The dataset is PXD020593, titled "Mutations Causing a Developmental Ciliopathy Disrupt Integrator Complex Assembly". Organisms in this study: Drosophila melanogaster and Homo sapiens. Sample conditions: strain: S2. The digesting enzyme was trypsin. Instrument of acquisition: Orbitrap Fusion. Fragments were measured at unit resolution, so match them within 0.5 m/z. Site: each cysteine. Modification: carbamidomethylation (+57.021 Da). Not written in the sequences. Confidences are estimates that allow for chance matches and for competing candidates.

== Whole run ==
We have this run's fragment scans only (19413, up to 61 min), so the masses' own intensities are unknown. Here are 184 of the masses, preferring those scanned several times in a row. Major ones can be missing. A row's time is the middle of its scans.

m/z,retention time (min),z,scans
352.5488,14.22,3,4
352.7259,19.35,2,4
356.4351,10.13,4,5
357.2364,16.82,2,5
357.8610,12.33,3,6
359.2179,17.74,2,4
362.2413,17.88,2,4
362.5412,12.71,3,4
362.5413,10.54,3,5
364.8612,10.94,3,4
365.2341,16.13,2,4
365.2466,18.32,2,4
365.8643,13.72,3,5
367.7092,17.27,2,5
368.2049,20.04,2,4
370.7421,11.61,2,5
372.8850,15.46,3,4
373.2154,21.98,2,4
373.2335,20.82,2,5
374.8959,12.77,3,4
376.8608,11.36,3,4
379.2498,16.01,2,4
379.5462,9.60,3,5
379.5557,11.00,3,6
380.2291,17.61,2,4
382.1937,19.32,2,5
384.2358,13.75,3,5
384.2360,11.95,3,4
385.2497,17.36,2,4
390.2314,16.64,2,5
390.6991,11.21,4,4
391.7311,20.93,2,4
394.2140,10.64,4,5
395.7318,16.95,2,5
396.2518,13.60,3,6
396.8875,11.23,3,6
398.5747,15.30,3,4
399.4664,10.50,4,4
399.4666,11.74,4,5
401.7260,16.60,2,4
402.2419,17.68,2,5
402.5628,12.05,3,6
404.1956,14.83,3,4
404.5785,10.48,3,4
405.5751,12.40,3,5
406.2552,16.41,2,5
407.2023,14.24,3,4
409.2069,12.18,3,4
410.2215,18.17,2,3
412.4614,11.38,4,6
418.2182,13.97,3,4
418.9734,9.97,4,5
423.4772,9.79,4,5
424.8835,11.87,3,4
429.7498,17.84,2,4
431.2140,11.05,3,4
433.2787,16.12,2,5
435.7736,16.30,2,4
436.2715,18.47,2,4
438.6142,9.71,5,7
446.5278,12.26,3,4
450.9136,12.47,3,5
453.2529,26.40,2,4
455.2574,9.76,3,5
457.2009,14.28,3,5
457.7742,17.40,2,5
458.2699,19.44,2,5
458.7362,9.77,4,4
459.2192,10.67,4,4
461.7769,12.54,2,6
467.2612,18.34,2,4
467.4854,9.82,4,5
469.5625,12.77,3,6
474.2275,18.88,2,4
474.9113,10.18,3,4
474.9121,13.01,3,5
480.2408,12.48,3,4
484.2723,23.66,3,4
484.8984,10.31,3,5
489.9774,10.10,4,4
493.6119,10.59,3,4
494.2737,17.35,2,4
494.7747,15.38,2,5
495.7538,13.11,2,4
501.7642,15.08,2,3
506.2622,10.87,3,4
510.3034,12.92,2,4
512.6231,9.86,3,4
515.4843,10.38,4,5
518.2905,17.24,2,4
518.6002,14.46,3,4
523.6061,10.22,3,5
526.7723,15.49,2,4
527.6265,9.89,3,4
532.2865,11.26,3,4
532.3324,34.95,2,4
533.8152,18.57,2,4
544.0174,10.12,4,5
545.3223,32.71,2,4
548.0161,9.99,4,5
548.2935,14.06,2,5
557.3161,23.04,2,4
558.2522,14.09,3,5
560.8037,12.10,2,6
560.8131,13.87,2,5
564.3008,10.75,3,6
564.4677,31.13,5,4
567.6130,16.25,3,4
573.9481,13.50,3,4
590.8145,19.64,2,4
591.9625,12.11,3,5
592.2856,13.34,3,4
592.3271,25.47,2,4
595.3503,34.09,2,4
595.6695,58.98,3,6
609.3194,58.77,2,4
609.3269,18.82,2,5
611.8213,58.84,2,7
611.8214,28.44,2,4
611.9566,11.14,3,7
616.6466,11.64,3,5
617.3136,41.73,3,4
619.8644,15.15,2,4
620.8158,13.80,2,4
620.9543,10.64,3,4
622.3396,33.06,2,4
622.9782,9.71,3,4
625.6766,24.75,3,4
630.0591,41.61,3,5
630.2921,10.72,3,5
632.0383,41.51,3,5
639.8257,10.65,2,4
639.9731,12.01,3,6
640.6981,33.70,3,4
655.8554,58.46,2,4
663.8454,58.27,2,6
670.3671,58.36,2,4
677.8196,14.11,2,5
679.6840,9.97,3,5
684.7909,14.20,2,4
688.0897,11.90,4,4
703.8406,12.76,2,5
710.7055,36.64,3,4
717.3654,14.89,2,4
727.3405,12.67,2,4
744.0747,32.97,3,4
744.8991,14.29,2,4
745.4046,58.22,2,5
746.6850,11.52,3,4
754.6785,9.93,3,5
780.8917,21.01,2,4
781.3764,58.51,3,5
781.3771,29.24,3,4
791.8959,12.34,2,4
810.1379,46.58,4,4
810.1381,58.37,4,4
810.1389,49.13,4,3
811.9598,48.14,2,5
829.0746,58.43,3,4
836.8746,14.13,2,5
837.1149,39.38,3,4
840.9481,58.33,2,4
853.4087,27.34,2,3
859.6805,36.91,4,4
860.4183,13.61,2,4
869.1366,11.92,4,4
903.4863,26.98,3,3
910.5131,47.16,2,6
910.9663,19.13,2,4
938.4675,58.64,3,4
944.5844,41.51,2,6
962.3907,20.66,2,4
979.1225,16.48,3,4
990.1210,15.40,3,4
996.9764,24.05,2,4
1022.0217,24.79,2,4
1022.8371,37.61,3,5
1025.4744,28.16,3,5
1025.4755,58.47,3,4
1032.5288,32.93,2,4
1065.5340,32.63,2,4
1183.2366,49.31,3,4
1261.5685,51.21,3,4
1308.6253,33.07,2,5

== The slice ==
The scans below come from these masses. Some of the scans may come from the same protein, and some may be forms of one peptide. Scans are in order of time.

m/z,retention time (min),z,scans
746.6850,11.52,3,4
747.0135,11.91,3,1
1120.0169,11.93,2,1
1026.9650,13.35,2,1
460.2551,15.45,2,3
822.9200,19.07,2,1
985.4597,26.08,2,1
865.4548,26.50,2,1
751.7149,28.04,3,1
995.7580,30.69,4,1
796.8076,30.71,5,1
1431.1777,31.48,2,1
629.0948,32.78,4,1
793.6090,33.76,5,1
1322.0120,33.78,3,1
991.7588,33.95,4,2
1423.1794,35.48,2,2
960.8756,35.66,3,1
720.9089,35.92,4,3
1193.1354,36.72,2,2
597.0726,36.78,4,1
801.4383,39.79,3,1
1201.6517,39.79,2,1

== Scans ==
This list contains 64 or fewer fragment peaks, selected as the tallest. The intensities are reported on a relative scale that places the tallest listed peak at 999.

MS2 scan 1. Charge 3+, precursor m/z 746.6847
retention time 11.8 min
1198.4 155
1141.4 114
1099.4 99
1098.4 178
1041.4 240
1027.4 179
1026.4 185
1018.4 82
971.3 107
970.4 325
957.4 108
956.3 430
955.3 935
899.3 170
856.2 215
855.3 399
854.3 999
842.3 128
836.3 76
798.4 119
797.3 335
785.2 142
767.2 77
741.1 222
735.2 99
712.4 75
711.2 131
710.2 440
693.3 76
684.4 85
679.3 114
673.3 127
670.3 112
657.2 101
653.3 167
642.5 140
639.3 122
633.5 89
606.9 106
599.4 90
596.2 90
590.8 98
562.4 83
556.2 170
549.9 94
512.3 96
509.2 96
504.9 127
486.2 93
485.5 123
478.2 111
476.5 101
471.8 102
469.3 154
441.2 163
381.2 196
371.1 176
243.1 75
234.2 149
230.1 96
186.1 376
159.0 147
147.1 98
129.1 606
Peptide: GKPSADGGATGAAGNATGSGGSQFSK (99%)
From: Protein asunder (Asun, Q9VEX5)
Fragment annotation:
y1-H2O	129.1
y1	147.1
y2	234.2
b9++	371.1
y3	381.2
b5	441.2
y10++	478.2
y4	509.2
b13-H2O++	512.3
b14++	549.9
b6	556.2
y5	596.2
y13++	599.4
b15++	606.9
b16++	642.5
y6	653.3
y15++ or b8	670.3
y7	710.2
y7 M+1	711.2
y8	797.3
y8 M+1	798.4
y9-H2O	836.3
b10	842.3
y9	854.3
y9 M+1	855.3
b11 or y21++	899.3
y10	955.3
y10 M+1	956.3
b12	970.4
b12 M+1	971.3
y11	1026.4
b13	1041.4
b14	1098.4
b14 M+1	1099.4

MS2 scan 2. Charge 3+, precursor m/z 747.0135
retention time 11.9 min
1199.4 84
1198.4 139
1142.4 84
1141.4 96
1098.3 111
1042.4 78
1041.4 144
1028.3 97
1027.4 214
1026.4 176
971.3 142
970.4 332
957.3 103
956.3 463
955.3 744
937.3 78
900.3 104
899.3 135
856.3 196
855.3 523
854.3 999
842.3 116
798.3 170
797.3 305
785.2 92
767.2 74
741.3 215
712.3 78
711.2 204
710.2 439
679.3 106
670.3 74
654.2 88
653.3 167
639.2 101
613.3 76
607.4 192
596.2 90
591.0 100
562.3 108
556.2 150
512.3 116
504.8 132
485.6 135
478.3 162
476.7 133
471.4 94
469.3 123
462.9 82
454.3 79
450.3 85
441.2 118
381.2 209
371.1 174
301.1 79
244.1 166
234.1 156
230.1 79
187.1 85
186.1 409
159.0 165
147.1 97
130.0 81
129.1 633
Relative to scan 1, this peptide measures about 0.99 Da heavier. Shared peaks include scan 1's y5, y6, y7, y8, y9, y10, y10++ and y11.
Peptide: GKPSADGGATGAAGN(+0.98)ATGSGGSQFSK (95%)
From: Protein asunder (Asun, Q9VEX5)
Fragment annotation:
y1-H2O	129.1
y1	147.1
y2	234.1
b9++	371.1
y3	381.2
b5	441.2
b11++	450.3
y10++	478.3
b12++	485.6
b13-H2O++	512.3
b6	556.2
y5	596.2
b15++	607.4
b7	613.3
y6	653.3
y6 M+1	654.2
b8	670.3
y7	710.2
y7 M+1	711.2
b9	741.3
y8	797.3
y8 M+1	798.3
b10 or y20++	842.3
y9	854.3
y9 M+1	855.3
b11	899.3
y10-H2O	937.3
y10	955.3
y10 M+1	956.3
b12	970.4
b12 M+1	971.3
y11	1026.4
y24++	1027.4
b13	1041.4
b13 M+1	1042.4
b14	1098.3
y12	1141.4
y12 M+1	1142.4
y13	1198.4
y13 M+1	1199.4

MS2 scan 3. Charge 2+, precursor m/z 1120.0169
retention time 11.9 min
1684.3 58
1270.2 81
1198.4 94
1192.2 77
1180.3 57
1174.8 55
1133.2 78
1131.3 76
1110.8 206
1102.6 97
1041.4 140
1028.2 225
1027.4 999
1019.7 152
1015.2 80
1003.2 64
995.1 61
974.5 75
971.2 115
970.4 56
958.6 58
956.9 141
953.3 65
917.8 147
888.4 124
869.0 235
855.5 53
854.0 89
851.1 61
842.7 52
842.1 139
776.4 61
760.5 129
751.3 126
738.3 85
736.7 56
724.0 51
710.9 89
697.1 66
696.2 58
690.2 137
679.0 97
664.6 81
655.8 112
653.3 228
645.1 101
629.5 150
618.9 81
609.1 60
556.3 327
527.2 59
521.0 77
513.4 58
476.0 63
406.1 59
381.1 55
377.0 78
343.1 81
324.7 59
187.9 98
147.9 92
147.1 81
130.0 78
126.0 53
The same neutral mass as scan 2, in a different charge state and at about the same time. The peaks in common include scan 2's b12, b13, y1, y3, y6, y9, y13 and y24++.
Peptide: GKPSADGGATGAAGN(+0.98)ATGSGGSQFSK (75%); or GKPSADGGATGAAGNATGSGGSQ(+0.98)FSK (5%)
From: Protein asunder (Asun, Q9VEX5), if the peptide is right
Fragment annotation, assuming the first:
y1-NH3	130.0
y1	147.1
y3	381.1
b6	556.3
y6	653.3
y16-H2O++	690.2
y18-H2O++	776.4
b10 or y20++	842.1
y9	854.0
b12-NH3	953.3
b12	970.4
y24++	1027.4
b13	1041.4
precursor-H2O++	1110.8
y13-H2O	1180.3
y13	1198.4

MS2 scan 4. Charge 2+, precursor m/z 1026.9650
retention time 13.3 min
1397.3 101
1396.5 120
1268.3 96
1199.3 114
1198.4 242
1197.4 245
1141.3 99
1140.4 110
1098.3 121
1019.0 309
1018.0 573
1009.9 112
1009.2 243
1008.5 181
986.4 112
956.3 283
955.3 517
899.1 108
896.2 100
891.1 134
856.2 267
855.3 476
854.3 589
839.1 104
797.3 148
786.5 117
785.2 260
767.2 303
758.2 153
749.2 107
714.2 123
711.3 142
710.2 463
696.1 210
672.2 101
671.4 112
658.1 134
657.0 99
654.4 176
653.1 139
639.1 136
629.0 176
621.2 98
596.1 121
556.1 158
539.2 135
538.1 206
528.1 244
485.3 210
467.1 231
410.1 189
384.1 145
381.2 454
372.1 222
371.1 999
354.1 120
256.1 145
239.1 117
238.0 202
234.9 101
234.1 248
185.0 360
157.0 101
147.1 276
Against scan 1, this peptide measures about 185.12 Da lighter. The peaks in common include that scan's y2, y3, y5, y6, y7, y8, y9 and y10. Shifted by that mass: scan 1's b5 to 256.1 (b3 here), b6 to 371.1 (b4 here), b10 to 657.0 (b8 here), b12 to 785.2 (b10 here).
Peptide: PSADGGATGAAGNATGSGGSQFSK (98%)
From: Protein asunder (Asun, Q9VEX5)
Fragment annotation:
y1	147.1
a2	157.0
b2	185.0
y2	234.1
b3-H2O	238.0
b3	256.1
b4	371.1
b4 M+1	372.1
y3	381.2
b5-H2O	410.1
b6-H2O	467.1
b6	485.3
a7	528.1
b7-H2O	538.1
b7	556.1
y5	596.1
b8-H2O	639.1
y6	653.1
b8	657.0
b9-H2O	696.1
y7	710.2
y7 M+1	711.3
b9	714.2
y17++	749.2
b10-H2O	767.2
b10	785.2
y8	797.3
y9	854.3
y10	955.3
y10 M+1	956.3
b13-H2O or y11-NH3	1009.2
precursor-H2O++	1018.0
b14	1098.3
y12	1140.4
y12 M+1	1141.3
y13	1197.4
y14	1268.3
y16	1396.5
y16 M+1	1397.3

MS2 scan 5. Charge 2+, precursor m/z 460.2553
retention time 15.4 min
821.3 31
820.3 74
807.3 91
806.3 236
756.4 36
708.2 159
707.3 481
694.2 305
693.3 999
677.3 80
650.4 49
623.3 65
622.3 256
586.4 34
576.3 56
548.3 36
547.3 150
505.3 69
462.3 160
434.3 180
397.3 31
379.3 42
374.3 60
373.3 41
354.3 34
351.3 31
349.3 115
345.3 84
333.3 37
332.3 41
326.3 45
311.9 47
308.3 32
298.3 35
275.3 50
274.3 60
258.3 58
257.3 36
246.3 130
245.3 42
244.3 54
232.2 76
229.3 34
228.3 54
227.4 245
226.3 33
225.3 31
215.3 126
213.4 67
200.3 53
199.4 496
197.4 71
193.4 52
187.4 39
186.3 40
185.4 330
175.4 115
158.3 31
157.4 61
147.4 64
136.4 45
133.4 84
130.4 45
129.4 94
Peptide: VICITSAR (98%)
From: Protein asunder (Asun, Q9VEX5)
Fragment annotation:
y1	175.4
a2	185.4
y2	246.3
a3 or y6-H2O++	345.3
b3	373.3
y4	434.3
y5	547.3
y5 M+1	548.3
y6	707.3
y6 M+1	708.2
y7	820.3
y7 M+1	821.3

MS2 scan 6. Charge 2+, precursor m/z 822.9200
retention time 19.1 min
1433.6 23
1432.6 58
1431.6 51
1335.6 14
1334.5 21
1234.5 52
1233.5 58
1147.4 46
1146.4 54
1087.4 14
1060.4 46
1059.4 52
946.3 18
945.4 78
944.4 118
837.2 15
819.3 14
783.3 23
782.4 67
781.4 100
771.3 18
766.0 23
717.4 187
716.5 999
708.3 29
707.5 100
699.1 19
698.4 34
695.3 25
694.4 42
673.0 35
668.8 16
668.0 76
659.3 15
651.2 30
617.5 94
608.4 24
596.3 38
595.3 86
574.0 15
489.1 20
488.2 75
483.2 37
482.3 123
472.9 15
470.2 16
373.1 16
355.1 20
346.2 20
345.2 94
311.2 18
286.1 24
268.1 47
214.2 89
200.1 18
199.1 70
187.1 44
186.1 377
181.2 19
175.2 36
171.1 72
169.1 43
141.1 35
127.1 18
Peptide: NVPTSSDYSVIHGLR (99%)
From: Protein asunder (Asun, Q9VEX5)
Fragment annotation:
y1	175.2
a2	186.1
b2	214.2
y3	345.2
y4	482.3
y4 M+1	483.2
y5	595.3
y5 M+1	596.3
y11++	617.5
y12++	668.0
y6	694.4
y6 M+1	695.3
y13-H2O++	707.5
y13++	716.5
y14++	766.0
y7	781.4
y8	944.4
y8 M+1	945.4
y9	1059.4
y11	1233.5
y11 M+1	1234.5
y12	1334.5
y12 M+1	1335.6
y13	1431.6

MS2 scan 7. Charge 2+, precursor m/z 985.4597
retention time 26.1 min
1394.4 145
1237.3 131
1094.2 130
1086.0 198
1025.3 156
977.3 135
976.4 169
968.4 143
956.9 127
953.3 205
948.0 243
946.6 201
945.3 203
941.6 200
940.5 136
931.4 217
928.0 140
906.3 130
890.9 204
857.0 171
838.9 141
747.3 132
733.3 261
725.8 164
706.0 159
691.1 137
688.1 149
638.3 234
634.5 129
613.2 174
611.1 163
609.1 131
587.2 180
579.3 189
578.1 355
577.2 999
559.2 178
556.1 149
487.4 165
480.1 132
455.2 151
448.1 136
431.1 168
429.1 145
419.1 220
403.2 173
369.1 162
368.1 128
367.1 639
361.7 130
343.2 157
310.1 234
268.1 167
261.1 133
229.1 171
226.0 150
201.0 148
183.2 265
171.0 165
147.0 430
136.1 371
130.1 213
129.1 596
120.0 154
Peptide: (-17.03)-QFCTGEYRPDGVPIGYK (99%)
From: Peptidyl-prolyl cis-trans isomerase (Dmel\CG17266, Q4V5H1)
Fragment annotation:
immonium F	120.0
y1-H2O	129.1
immonium Y	136.1
y1	147.0
y2	310.1
y3	367.1
y3 M+1	368.1
b3	419.1
y4	480.1
y5-H2O or b5-H2O	559.2
y5	577.2
y5 M+1	578.1
b6-H2O	688.1
y13++	725.8
y7	733.3
precursor-H2O++	976.4
b8	1025.3
b10	1237.3

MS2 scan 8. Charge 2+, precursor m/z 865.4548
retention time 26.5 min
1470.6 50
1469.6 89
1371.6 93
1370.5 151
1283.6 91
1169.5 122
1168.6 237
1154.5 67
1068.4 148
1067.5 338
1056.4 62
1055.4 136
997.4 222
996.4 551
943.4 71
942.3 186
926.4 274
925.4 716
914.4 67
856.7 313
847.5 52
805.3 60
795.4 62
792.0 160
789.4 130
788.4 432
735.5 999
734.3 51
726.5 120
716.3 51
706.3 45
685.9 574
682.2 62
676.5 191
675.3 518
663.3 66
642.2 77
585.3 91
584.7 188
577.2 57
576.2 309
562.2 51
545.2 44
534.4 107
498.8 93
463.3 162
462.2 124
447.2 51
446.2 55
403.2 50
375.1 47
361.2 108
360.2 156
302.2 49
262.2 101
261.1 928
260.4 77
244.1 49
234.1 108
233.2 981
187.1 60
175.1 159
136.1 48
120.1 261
Peptide: FIVSDTAAHIVNTWR (99%)
From: Protein asunder (Asun, Q9VEX5)
Fragment annotation:
y1	175.1
a2	233.2
b2-NH3	244.1
b2	261.1
b3	360.2
y2	361.2
b4	447.2
y3	462.2
y7++	463.3
y8++	498.8
y9++	534.4
b5-NH3	545.2
b5	562.2
y4	576.2
y4 M+1	577.2
y10++	584.7
y11++	642.2
b6	663.3
y5	675.3
y5 M+1	676.5
y12++	685.9
a7	706.3
b7-H2O	716.3
y13-H2O++	726.5
b7	734.3
y13++	735.5
y6	788.4
y6 M+1	789.4
y14++	792.0
b8	805.3
precursor-H2O++	856.7
a9	914.4
y7	925.4
y7 M+1	926.4
b9	942.3
b9 M+1	943.4
y8	996.4
y8 M+1	997.4
b10	1055.4
b10 M+1	1056.4
y9	1067.5
y9 M+1	1068.4
b11	1154.5
y10	1168.6
y10 M+1	1169.5
y11	1283.6
y12	1370.5
y12 M+1	1371.6
y13	1469.6
y13 M+1	1470.6

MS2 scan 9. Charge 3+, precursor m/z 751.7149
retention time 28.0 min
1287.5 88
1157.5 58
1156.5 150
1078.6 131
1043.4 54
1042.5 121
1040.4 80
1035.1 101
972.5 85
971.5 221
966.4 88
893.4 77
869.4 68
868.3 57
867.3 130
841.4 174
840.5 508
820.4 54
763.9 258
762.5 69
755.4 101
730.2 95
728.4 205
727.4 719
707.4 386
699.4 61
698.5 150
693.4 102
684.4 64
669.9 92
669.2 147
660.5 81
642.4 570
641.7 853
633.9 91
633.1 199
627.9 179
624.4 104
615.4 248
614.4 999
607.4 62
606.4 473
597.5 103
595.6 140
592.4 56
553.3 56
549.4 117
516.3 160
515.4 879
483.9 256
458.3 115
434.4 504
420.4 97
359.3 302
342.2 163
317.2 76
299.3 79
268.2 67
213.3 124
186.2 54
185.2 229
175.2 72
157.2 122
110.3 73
Peptide: PSTQNMAHVMNAMLIVGVPSR (99%)
From: Protein asunder (Asun, Q9VEX5)
Fragment annotation:
immonium H	110.3
a2 or y1-H2O	157.2
y1	175.2
b2	185.2
b3-H2O	268.2
y3-NH3	342.2
y3	359.3
b8++	434.4
y4	458.3
b9++	483.9
y5	515.4
y5 M+1	516.3
b10++	549.4
b11-H2O++ or y6-NH3	597.5
b11++	606.4
y6	614.4
y6 M+1	615.4
b12-H2O++	633.1
b12++	641.7
b13-H2O++	698.5
b13++	707.4
y7	727.4
y7 M+1	728.4
b7	730.2
y14++	762.5
b14++	763.9
b15++	820.4
y8	840.5
y8 M+1	841.4
b8	867.3
b8 M+1	868.3
b9	966.4
y9	971.5
y9 M+1	972.5
y19++	1035.1
b20++	1040.4
y10	1042.5
y10 M+1	1043.4
y20++	1078.6
y11	1156.5
y11 M+1	1157.5
y12	1287.5

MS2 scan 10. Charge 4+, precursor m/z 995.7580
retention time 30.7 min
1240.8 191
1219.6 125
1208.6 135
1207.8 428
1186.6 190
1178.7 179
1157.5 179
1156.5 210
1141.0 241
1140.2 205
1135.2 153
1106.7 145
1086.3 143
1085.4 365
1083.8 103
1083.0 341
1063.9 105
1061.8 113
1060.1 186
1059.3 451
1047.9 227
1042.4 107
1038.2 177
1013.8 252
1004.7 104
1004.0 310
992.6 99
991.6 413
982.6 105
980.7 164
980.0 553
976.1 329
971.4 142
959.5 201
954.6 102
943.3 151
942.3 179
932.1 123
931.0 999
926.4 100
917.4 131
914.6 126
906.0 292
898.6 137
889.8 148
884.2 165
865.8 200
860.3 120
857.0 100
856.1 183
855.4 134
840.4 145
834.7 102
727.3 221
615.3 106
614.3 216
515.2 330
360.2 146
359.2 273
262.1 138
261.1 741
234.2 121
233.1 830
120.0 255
Against scan 9, the neutral mass is about 1726.88 Da heavier. Shared peaks include scan 9's y3, y5, y6, y7, y8, y9 and y10.
Peptide: FIVSDTAAHIVNTWRPSTQNMAHVM(+15.99)NAMLIVGVPSR (50%); or FIVSDTAAHIVNTWRPSTQNM(+15.99)AHVMNAMLIVGVPSR (50%)
From: Protein asunder (Asun, Q9VEX5)
Fragment annotation, assuming the first:
immonium F	120.0
a2	233.1
b2	261.1
y2	262.1
y3	359.2
y5	515.2
y6	614.3
y6 M+1	615.3
y7	727.3
y8	840.4
b23+++	860.3
b9 or b25+++	942.3
y9	971.4
y26+++	976.1
b26+++	980.0
precursor-H2O++++	991.6
b27+++	1004.0
y27+++	1013.8
y10	1042.4
y28+++	1059.3
y29+++	1083.0
b29+++	1085.4
y30+++	1106.7
y21++	1135.2
y33+++ or b33+++	1207.8

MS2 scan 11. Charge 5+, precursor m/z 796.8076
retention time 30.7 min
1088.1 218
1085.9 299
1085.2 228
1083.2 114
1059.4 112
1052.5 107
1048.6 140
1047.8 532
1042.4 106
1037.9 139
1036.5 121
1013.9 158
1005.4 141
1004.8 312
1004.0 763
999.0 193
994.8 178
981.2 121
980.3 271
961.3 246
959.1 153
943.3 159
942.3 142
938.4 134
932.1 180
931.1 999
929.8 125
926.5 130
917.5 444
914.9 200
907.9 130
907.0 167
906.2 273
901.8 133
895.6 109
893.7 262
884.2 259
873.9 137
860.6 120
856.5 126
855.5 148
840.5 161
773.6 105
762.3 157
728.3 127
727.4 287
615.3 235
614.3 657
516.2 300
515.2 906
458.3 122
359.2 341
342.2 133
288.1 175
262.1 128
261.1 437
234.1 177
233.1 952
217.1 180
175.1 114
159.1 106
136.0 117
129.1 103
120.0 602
Against scan 9, the neutral mass is about 1726.88 Da heavier. The peaks in common include scan 9's y1, y3, y4, y5, y6, y7, y8 and y14++.
Peptide: FIVSDTAAHIVNTWRPSTQNM(+15.99)AHVMNAMLIVGVPSR (55%); or FIVSDTAAHIVNTWRPSTQNMAHVM(+15.99)NAMLIVGVPSR (25%); or FIVSDTAAHIVNTWRPSTQNMAHVMNAM(+15.99)LIVGVPSR (10%)
From: Protein asunder (Asun, Q9VEX5)
Fragment annotation, assuming the first:
immonium F	120.0
immonium W	159.1
y1	175.1
a2	233.1
b2	261.1
y2	262.1
b3-H2O or y3-NH3	342.2
y3	359.2
y4	458.3
y5	515.2
y5 M+1	516.2
y6	614.3
y6 M+1	615.3
y7	727.4
y7 M+1	728.3
y14++	762.3
y8	840.5
b9 or b25+++	942.3
b18++	999.0
b27+++	1004.0
b28+++	1047.8
y28+++	1059.4
y29+++	1083.2

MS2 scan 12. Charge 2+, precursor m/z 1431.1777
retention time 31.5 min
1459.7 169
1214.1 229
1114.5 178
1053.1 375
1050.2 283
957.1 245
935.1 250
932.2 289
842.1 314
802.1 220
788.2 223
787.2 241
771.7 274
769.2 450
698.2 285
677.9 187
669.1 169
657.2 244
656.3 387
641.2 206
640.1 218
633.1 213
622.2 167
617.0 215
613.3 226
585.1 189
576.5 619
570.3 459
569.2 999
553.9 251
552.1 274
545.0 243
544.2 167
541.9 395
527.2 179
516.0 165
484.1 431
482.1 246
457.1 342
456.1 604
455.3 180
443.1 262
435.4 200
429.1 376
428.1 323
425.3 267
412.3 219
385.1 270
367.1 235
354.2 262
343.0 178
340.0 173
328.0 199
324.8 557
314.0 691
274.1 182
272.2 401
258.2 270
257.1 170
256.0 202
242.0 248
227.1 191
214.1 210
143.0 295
Peptide: AAIEALAEPTDEQLAAM(+15.99)ADFGTDELPR (90%)
From: Protein asunder (Asun, Q9VEX5)
Fragment annotation:
b2	143.0
b3	256.0
y2	272.2
b4-H2O	367.1
b4 or y3	385.1
a5	428.1
b5	456.1
b6	569.2
b6 M+1	570.3
b7-H2O	622.2
b8	769.2
y7	787.2

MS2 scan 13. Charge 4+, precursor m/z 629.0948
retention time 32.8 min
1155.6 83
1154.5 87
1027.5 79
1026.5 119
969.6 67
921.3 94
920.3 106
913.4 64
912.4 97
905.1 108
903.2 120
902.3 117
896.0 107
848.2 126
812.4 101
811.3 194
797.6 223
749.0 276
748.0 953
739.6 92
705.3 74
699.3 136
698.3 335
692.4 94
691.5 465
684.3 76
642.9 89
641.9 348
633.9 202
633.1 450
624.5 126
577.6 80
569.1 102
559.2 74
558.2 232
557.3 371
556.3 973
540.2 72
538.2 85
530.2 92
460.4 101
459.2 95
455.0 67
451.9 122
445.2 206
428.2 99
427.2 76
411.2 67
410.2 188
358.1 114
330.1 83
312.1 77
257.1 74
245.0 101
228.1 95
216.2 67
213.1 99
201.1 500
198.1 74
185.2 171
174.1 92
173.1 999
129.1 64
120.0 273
Peptide: SLEDIFNTVLVQQNTLAAPPSKK (99%)
From: Protein asunder (Asun, Q9VEX5)
Fragment annotation:
immonium F	120.0
y1-H2O	129.1
a2	173.1
b2	201.1
y2-H2O	257.1
b3-H2O	312.1
b3	330.1
b7++	410.2
b4-H2O	427.2
b4	445.2
y4	459.2
a5	530.2
y5-H2O	538.2
b5-H2O	540.2
y5	556.3
y5 M+1	557.3
y11++	577.6
y12++	641.9
y13++	691.5
y7	698.3
y7 M+1	699.3
b6	705.3
y14++	748.0
y15++	797.6
y8	811.3
y8 M+1	812.4
y16++	848.2
y17-H2O++	896.0
b8-H2O	902.3
y17++	905.1
y9	912.4
y9 M+1	913.4
b8	920.3
y18-H2O++	969.6
y10	1026.5
y10 M+1	1027.5
y11	1154.5

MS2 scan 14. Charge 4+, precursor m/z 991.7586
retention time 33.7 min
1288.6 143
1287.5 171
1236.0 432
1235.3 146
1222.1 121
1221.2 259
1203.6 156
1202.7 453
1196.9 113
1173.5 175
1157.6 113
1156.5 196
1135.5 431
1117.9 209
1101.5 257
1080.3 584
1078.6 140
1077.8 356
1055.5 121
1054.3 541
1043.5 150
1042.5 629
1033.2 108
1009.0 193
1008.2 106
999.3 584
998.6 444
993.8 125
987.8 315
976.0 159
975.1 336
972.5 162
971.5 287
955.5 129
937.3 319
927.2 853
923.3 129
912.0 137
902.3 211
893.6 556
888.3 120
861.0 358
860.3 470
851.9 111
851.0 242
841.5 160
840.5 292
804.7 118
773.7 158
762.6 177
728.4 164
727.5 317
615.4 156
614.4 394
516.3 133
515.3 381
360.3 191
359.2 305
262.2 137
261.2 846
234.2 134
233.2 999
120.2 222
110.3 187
Against scan 9, this peptide measures about 1710.88 Da heavier. The peaks in common include scan 9's y3, y5, y6, y7, y8, y9, y11 and y14++.
Peptide: FIVSDTAAHIVNTWRPSTQNMAHVMNAMLIVGVPSR (99%)
From: Protein asunder (Asun, Q9VEX5)
Fragment annotation:
immonium F	120.2
a2	233.2
b2	261.2
y2	262.2
y3	359.2
y5	515.3
y5 M+1	516.3
y6	614.4
y6 M+1	615.4
y7	727.5
y7 M+1	728.4
y14++	762.6
y8	840.5
y8 M+1	841.5
b23+++	860.3
y9	971.5
y9 M+1	972.5
b26+++	975.1
b27+++	998.6
b18++	999.3
y10 or b28+++	1042.5
y28+++ or b19-H2O++	1054.3
y29+++	1077.8
b29+++	1080.3
y30+++	1101.5
y11	1156.5
y11 M+1	1157.6
y32+++	1173.5
b33+++ or y33+++	1202.7
b22++	1221.2
b34+++ or y34+++	1235.3

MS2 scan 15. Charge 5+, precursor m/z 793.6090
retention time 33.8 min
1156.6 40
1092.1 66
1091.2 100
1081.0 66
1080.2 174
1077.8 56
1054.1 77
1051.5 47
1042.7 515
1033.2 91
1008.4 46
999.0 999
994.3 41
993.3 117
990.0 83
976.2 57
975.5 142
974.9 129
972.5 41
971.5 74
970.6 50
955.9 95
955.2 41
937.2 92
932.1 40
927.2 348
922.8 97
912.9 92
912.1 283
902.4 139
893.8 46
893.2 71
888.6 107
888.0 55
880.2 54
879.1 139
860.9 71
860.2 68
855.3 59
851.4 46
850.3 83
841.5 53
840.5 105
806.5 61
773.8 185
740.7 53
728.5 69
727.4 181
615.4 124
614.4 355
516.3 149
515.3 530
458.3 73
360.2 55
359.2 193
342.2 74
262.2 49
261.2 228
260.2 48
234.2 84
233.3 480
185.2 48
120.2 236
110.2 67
Same neutral mass as scan 14, at another charge and at about the same time. Shared peaks include that scan's b29+++, y3, y5, y6, y7, y8, y9 and y11.
Peptide: FIVSDTAAHIVNTWRPSTQNMAHVMNAMLIVGVPSR (98%)
From: Protein asunder (Asun, Q9VEX5)
Fragment annotation:
immonium F	120.2
a2	233.3
b2	261.2
y3	359.2
y4	458.3
y5	515.3
y5 M+1	516.3
y6	614.4
y6 M+1	615.4
y7	727.4
y7 M+1	728.5
y8	840.5
y8 M+1	841.5
b25+++	937.2
y9	971.5
y9 M+1	972.5
b26+++	974.9
b18-H2O++	990.0
b18++	999.0
y10	1042.7
b29+++	1080.2
y11	1156.6

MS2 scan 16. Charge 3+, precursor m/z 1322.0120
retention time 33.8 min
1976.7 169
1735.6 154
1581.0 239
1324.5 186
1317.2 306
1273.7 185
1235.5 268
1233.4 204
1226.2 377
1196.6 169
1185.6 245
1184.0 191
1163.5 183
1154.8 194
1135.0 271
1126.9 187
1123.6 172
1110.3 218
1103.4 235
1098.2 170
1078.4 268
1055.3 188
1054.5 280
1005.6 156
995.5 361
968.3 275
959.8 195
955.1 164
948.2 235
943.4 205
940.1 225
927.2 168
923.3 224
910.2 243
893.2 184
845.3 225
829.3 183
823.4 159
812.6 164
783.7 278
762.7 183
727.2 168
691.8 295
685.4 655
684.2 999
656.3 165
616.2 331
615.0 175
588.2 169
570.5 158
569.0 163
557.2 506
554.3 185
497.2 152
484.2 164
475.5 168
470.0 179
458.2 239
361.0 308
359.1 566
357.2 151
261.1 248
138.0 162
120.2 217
The same neutral mass as scan 15, at another charge and at about the same time. The peaks in common include scan 15's b2, y3, y4 and y7.
Peptide: FIVSDTAAHIVNTWRPSTQNMAHVMNAMLIVGVPSR (90%)
From: Protein asunder (Asun, Q9VEX5)
Fragment annotation:
b2	261.1
y3	359.1
y4	458.2
y5-H2O	497.2
y7	727.2
y14++	762.7
y8-NH3	823.4
b24+++	893.2
y20++	1078.4
y21++	1126.9
y31+++	1135.0
b11	1154.8
b21++	1185.6
y34+++	1235.5

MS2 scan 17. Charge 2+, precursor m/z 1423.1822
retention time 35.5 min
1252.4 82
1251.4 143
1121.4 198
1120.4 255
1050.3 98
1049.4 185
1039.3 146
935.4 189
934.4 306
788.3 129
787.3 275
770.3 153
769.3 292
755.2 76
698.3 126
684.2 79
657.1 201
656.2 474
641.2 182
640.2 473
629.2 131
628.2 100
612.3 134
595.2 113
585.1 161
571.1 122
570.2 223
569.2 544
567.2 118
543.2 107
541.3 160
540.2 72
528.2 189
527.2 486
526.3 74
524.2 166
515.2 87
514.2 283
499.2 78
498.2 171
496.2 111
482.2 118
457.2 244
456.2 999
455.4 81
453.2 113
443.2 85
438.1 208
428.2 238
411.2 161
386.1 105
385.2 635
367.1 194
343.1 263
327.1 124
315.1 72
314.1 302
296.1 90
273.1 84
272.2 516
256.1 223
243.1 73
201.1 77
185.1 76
Against scan 12, this peptide measures about 15.99 Da lighter. Recurring here: that scan's b3, b5, b6, y2 and y7.
Peptide: AAIEALAEPTDEQLAAMADFGTDELPR (99%)
From: Protein asunder (Asun, Q9VEX5)
Fragment annotation:
b3	256.1
y2	272.2
b4-H2O or y3-H2O	367.1
y3	385.2
y3 M+1	386.1
a5	428.2
b5-H2O	438.1
b5	456.2
b5 M+1	457.2
y4-H2O	496.2
y4	514.2
y4 M+1	515.2
a6	541.3
b6	569.2
b6 M+1	570.2
a7 or y5-NH3	612.3
y5	629.2
b7	640.2
b7 M+1	641.2
b8 or y7-H2O	769.3
y7	787.3
y7 M+1	788.3
y8	934.4
y8 M+1	935.4
y9	1049.4
y9 M+1	1050.3
y10	1120.4
y10 M+1	1121.4
y11	1251.4
y11 M+1	1252.4

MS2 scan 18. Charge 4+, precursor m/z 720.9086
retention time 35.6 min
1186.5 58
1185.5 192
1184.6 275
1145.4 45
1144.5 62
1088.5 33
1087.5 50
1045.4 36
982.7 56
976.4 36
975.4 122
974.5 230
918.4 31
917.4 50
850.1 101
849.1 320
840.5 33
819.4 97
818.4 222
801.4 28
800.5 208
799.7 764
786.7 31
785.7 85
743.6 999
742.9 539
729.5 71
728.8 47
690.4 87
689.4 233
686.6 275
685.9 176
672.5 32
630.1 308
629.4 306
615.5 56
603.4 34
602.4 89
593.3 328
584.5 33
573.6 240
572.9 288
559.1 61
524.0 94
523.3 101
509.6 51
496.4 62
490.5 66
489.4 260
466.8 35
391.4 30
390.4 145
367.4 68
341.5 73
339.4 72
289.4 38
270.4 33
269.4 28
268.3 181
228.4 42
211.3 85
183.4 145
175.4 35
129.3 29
Peptide: GLVIDHCHLVILNIVPLGVESLVTNR (99%)
From: Protein asunder (Asun, Q9VEX5)
Fragment annotation:
b3	270.4
y3	390.4
y3 M+1	391.4
b8++	466.8
y4	489.4
y4 M+1	490.5
b9++	523.3
b10++	572.9
y5	602.4
y5 M+1	603.4
b11++	629.4
b12++	685.9
y6	689.4
y6 M+1	690.4
b13++	742.9
b14++	799.7
y7	818.4
y7 M+1	819.4
b15++	849.1
y8	917.4
y8 M+1	918.4
y9	974.5
b18++	982.7
b9	1045.4
y10	1087.5
y10 M+1	1088.5
b10	1144.5
b10 M+1	1145.4
y11	1184.6
y11 M+1	1185.5

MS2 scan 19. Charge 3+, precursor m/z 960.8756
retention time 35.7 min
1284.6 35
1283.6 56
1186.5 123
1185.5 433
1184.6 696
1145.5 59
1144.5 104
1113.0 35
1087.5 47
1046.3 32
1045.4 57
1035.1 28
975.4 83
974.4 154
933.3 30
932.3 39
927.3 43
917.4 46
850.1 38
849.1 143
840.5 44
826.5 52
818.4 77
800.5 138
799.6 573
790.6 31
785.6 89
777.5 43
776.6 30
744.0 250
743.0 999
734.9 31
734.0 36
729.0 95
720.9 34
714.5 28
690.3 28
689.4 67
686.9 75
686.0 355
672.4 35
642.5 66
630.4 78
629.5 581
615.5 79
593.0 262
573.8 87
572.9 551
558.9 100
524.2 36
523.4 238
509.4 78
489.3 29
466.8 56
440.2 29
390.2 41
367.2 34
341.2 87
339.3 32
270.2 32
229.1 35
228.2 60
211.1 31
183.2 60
Same neutral mass as scan 18, at another charge and at about the same time. Recurring here: scan 18's y3, y4, y6, y7, y8, y9, y10 and y11.
Peptide: GLVIDHCHLVILNIVPLGVESLVTNR (99%)
From: Protein asunder (Asun, Q9VEX5)
Fragment annotation:
b3	270.2
y3	390.2
b8++	466.8
y4	489.3
b9++	523.4
b10++	572.9
b11++	629.5
y6-NH3	672.4
b12++	686.0
y6	689.4
y6 M+1	690.3
b13++	743.0
b14++	799.6
y7	818.4
b15++	849.1
y8	917.4
b8	932.3
y9	974.4
b9	1045.4
b9 M+1	1046.3
y10	1087.5
b10	1144.5
b10 M+1	1145.5
y11	1184.6
y11 M+1	1185.5
y12	1283.6
y12 M+1	1284.6

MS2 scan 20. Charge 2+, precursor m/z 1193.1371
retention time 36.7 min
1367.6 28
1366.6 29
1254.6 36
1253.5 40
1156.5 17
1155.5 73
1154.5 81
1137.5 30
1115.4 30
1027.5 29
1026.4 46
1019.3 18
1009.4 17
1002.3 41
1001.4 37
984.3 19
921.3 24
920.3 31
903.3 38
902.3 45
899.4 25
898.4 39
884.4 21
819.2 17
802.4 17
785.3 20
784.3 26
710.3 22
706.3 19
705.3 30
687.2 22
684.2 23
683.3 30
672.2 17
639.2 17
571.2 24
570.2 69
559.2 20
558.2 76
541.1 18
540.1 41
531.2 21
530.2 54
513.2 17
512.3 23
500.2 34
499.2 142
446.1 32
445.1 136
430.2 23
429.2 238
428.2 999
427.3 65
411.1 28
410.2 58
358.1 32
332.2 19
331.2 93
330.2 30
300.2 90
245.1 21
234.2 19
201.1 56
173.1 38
Compared with scan 13, this peptide measures about 128.09 Da lighter. The peaks in common include scan 13's b2, b3, b4, b6 and b8. Moved by the same mass: scan 13's y4 to 331.2 (y3 here), y5 to 428.2 (y4 here), y7 to 570.2 (y6 here), y8 to 683.3 (y7 here), y9 to 784.3 (y8 here).
Peptide: SLEDIFNTVLVQQNTLAAPPSK (99%)
From: Protein asunder (Asun, Q9VEX5)
Fragment annotation:
a2	173.1
b2	201.1
b3	330.2
y3	331.2
y4-H2O	410.2
y4	428.2
y4 M+1	429.2
b4	445.1
b4 M+1	446.1
y5	499.2
y5 M+1	500.2
a5	530.2
b5-H2O	540.1
b5	558.2
b5 M+1	559.2
y6	570.2
y6 M+1	571.2
y7	683.3
b6-H2O	687.2
b6	705.3
y8	784.3
b7-NH3	802.4
y9	898.4
y9 M+1	899.4
b8-H2O	902.3
b8	920.3
b9-H2O	1001.4
b9-NH3	1002.3
y10-NH3	1009.4
y10	1026.4
y10 M+1	1027.5
b10-NH3	1115.4
y11-NH3	1137.5
y11	1154.5
y11 M+1	1155.5
y12	1253.5
y12 M+1	1254.6
y13	1366.6
y13 M+1	1367.6

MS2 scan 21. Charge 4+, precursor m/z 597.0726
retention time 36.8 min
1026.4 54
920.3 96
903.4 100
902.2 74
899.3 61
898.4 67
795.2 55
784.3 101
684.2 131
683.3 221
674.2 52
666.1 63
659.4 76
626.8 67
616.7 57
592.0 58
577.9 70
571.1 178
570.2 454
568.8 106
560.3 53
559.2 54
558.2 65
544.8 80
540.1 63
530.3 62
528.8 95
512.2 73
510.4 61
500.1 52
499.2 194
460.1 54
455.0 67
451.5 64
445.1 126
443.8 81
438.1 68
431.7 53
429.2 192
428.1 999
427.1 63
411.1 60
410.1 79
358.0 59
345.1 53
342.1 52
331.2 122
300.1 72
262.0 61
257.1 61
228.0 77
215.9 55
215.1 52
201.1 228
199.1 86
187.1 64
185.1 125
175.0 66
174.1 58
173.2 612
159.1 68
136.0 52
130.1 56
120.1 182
The same neutral mass as scan 20, at another charge and at about the same time. Shared peaks include that scan's y3, y4, y5, y6, y7, y8, y9 and y10.
Peptide: SLEDIFNTVLVQQNTLAAPPSK (99%)
From: Protein asunder (Asun, Q9VEX5)
Fragment annotation:
immonium F	120.1
a2	173.2
b2	201.1
y3	331.2
y7++	342.1
b4-H2O	427.1
y4	428.1
y4 M+1	429.2
b4	445.1
y5	499.2
y5 M+1	500.1
b5	558.2
y11-H2O++	568.8
y6	570.2
y6 M+1	571.1
y11++	577.9
y7	683.3
y8	784.3
y9	898.4
b8-NH3	903.4
b8	920.3
y10	1026.4

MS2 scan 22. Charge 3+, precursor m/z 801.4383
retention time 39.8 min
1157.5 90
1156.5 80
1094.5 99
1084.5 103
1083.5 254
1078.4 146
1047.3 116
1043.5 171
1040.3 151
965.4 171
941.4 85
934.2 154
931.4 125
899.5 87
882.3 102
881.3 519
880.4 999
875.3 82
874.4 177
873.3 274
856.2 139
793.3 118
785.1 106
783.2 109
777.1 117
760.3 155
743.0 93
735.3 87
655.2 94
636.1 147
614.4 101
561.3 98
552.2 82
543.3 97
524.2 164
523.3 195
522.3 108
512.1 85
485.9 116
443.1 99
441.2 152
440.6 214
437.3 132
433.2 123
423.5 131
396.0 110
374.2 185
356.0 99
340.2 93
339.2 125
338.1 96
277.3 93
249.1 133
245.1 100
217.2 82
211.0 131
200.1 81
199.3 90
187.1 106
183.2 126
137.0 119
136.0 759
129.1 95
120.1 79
Peptide: TAFLQAQIPLYLYPFLSTTSK (99%)
From: CCR4-NOT transcription complex subunit 9 (Rcd-1, Q7JVP2)
Fragment annotation:
immonium F	120.1
immonium Y	136.0
b4	433.2
y9++	522.3
y5	523.3
b5-H2O	543.3
b5	561.3
y6	636.1
b7	760.3
y7	783.2
b8	873.3
b8 M+1	874.4
y8	880.4
y8 M+1	881.3
b16-H2O++	931.4
y9	1043.5
b10	1083.5
b10 M+1	1084.5
y10	1156.5

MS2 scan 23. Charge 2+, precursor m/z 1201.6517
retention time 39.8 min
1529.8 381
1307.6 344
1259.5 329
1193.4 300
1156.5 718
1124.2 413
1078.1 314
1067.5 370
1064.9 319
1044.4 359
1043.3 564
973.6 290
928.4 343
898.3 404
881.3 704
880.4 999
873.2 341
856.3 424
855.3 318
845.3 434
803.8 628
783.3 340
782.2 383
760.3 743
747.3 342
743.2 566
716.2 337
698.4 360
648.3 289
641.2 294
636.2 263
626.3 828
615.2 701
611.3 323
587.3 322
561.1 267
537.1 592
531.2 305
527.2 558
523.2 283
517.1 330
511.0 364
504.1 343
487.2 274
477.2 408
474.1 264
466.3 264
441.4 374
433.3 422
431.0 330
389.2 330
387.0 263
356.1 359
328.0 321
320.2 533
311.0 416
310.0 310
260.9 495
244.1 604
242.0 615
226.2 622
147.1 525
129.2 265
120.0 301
The same neutral mass as scan 22, at another charge and at about the same time. Shared peaks include scan 22's b5, b7, b8, y5, y6, y8, y9 and y10.
Peptide: TAFLQAQIPLYLYPFLSTTSK (99%)
From: CCR4-NOT transcription complex subunit 9 (Rcd-1, Q7JVP2)
Fragment annotation:
immonium F	120.0
y1-H2O	129.2
y1	147.1
b3	320.2
b4	433.3
y5	523.2
b5	561.1
b6-NH3	615.2
y6	636.2
b7-NH3	743.2
b7	760.3
b8-H2O	855.3
b8-NH3	856.3
b8	873.2
y8	880.4
y8 M+1	881.3
y9	1043.3
y9 M+1	1044.4
y10	1156.5
precursor-NH3++	1193.4
y13	1529.8

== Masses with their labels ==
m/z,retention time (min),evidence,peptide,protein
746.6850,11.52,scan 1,GKPSADGGATGAAGNATGSGGSQFSK,Asun
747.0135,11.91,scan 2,GKPSADGGATGAAGN(+0.98)ATGSGGSQFSK,Asun
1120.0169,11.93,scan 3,GKPSADGGATGAAGN(+0.98)ATGSGGSQFSK (uncertain),"Asun, if the peptide is right"
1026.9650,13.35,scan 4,PSADGGATGAAGNATGSGGSQFSK,Asun
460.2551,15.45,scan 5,VICITSAR,Asun
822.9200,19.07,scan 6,NVPTSSDYSVIHGLR,Asun
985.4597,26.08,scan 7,(-17.03)-QFCTGEYRPDGVPIGYK,Peptidyl-prolyl cis-trans isomerase (Q4V5H1)
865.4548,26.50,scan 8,FIVSDTAAHIVNTWR,Asun
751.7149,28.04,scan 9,PSTQNMAHVMNAMLIVGVPSR,Asun
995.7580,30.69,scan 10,FIVSDTAAHIVNTWRPSTQNMAHVM(+15.99)NAMLIVGVPSR (site uncertain),Asun
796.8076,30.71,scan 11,FIVSDTAAHIVNTWRPSTQNM(+15.99)AHVMNAMLIVGVPSR (site uncertain),Asun
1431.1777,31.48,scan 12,AAIEALAEPTDEQLAAM(+15.99)ADFGTDELPR,Asun
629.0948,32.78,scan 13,SLEDIFNTVLVQQNTLAAPPSKK,Asun
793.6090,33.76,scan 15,FIVSDTAAHIVNTWRPSTQNMAHVMNAMLIVGVPSR,Asun
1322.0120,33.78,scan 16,FIVSDTAAHIVNTWRPSTQNMAHVMNAMLIVGVPSR,Asun
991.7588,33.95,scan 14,FIVSDTAAHIVNTWRPSTQNMAHVMNAMLIVGVPSR,Asun
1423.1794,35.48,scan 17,AAIEALAEPTDEQLAAMADFGTDELPR,Asun
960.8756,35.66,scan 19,GLVIDHCHLVILNIVPLGVESLVTNR,Asun
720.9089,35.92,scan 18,GLVIDHCHLVILNIVPLGVESLVTNR,Asun
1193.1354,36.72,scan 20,SLEDIFNTVLVQQNTLAAPPSK,Asun
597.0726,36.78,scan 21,SLEDIFNTVLVQQNTLAAPPSK,Asun
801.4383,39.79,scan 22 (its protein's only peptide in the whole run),TAFLQAQIPLYLYPFLSTTSK,Rcd-1 (rests on one peptide)
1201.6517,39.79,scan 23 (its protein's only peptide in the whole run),TAFLQAQIPLYLYPFLSTTSK,Rcd-1 (rests on one peptide)

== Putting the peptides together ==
- Scans 1, 2, 4, 5, 6, 8, 9, 10, 11, 12, 13, 14, 15, 16, 17, 18, 19, 20 and 21: 11 peptides of Protein asunder (Asun, Q9VEX5). These scans cover residues 33-58, 87-164, 171-178 and 185-233 of its 689 residues. Scan 3 may belong here too.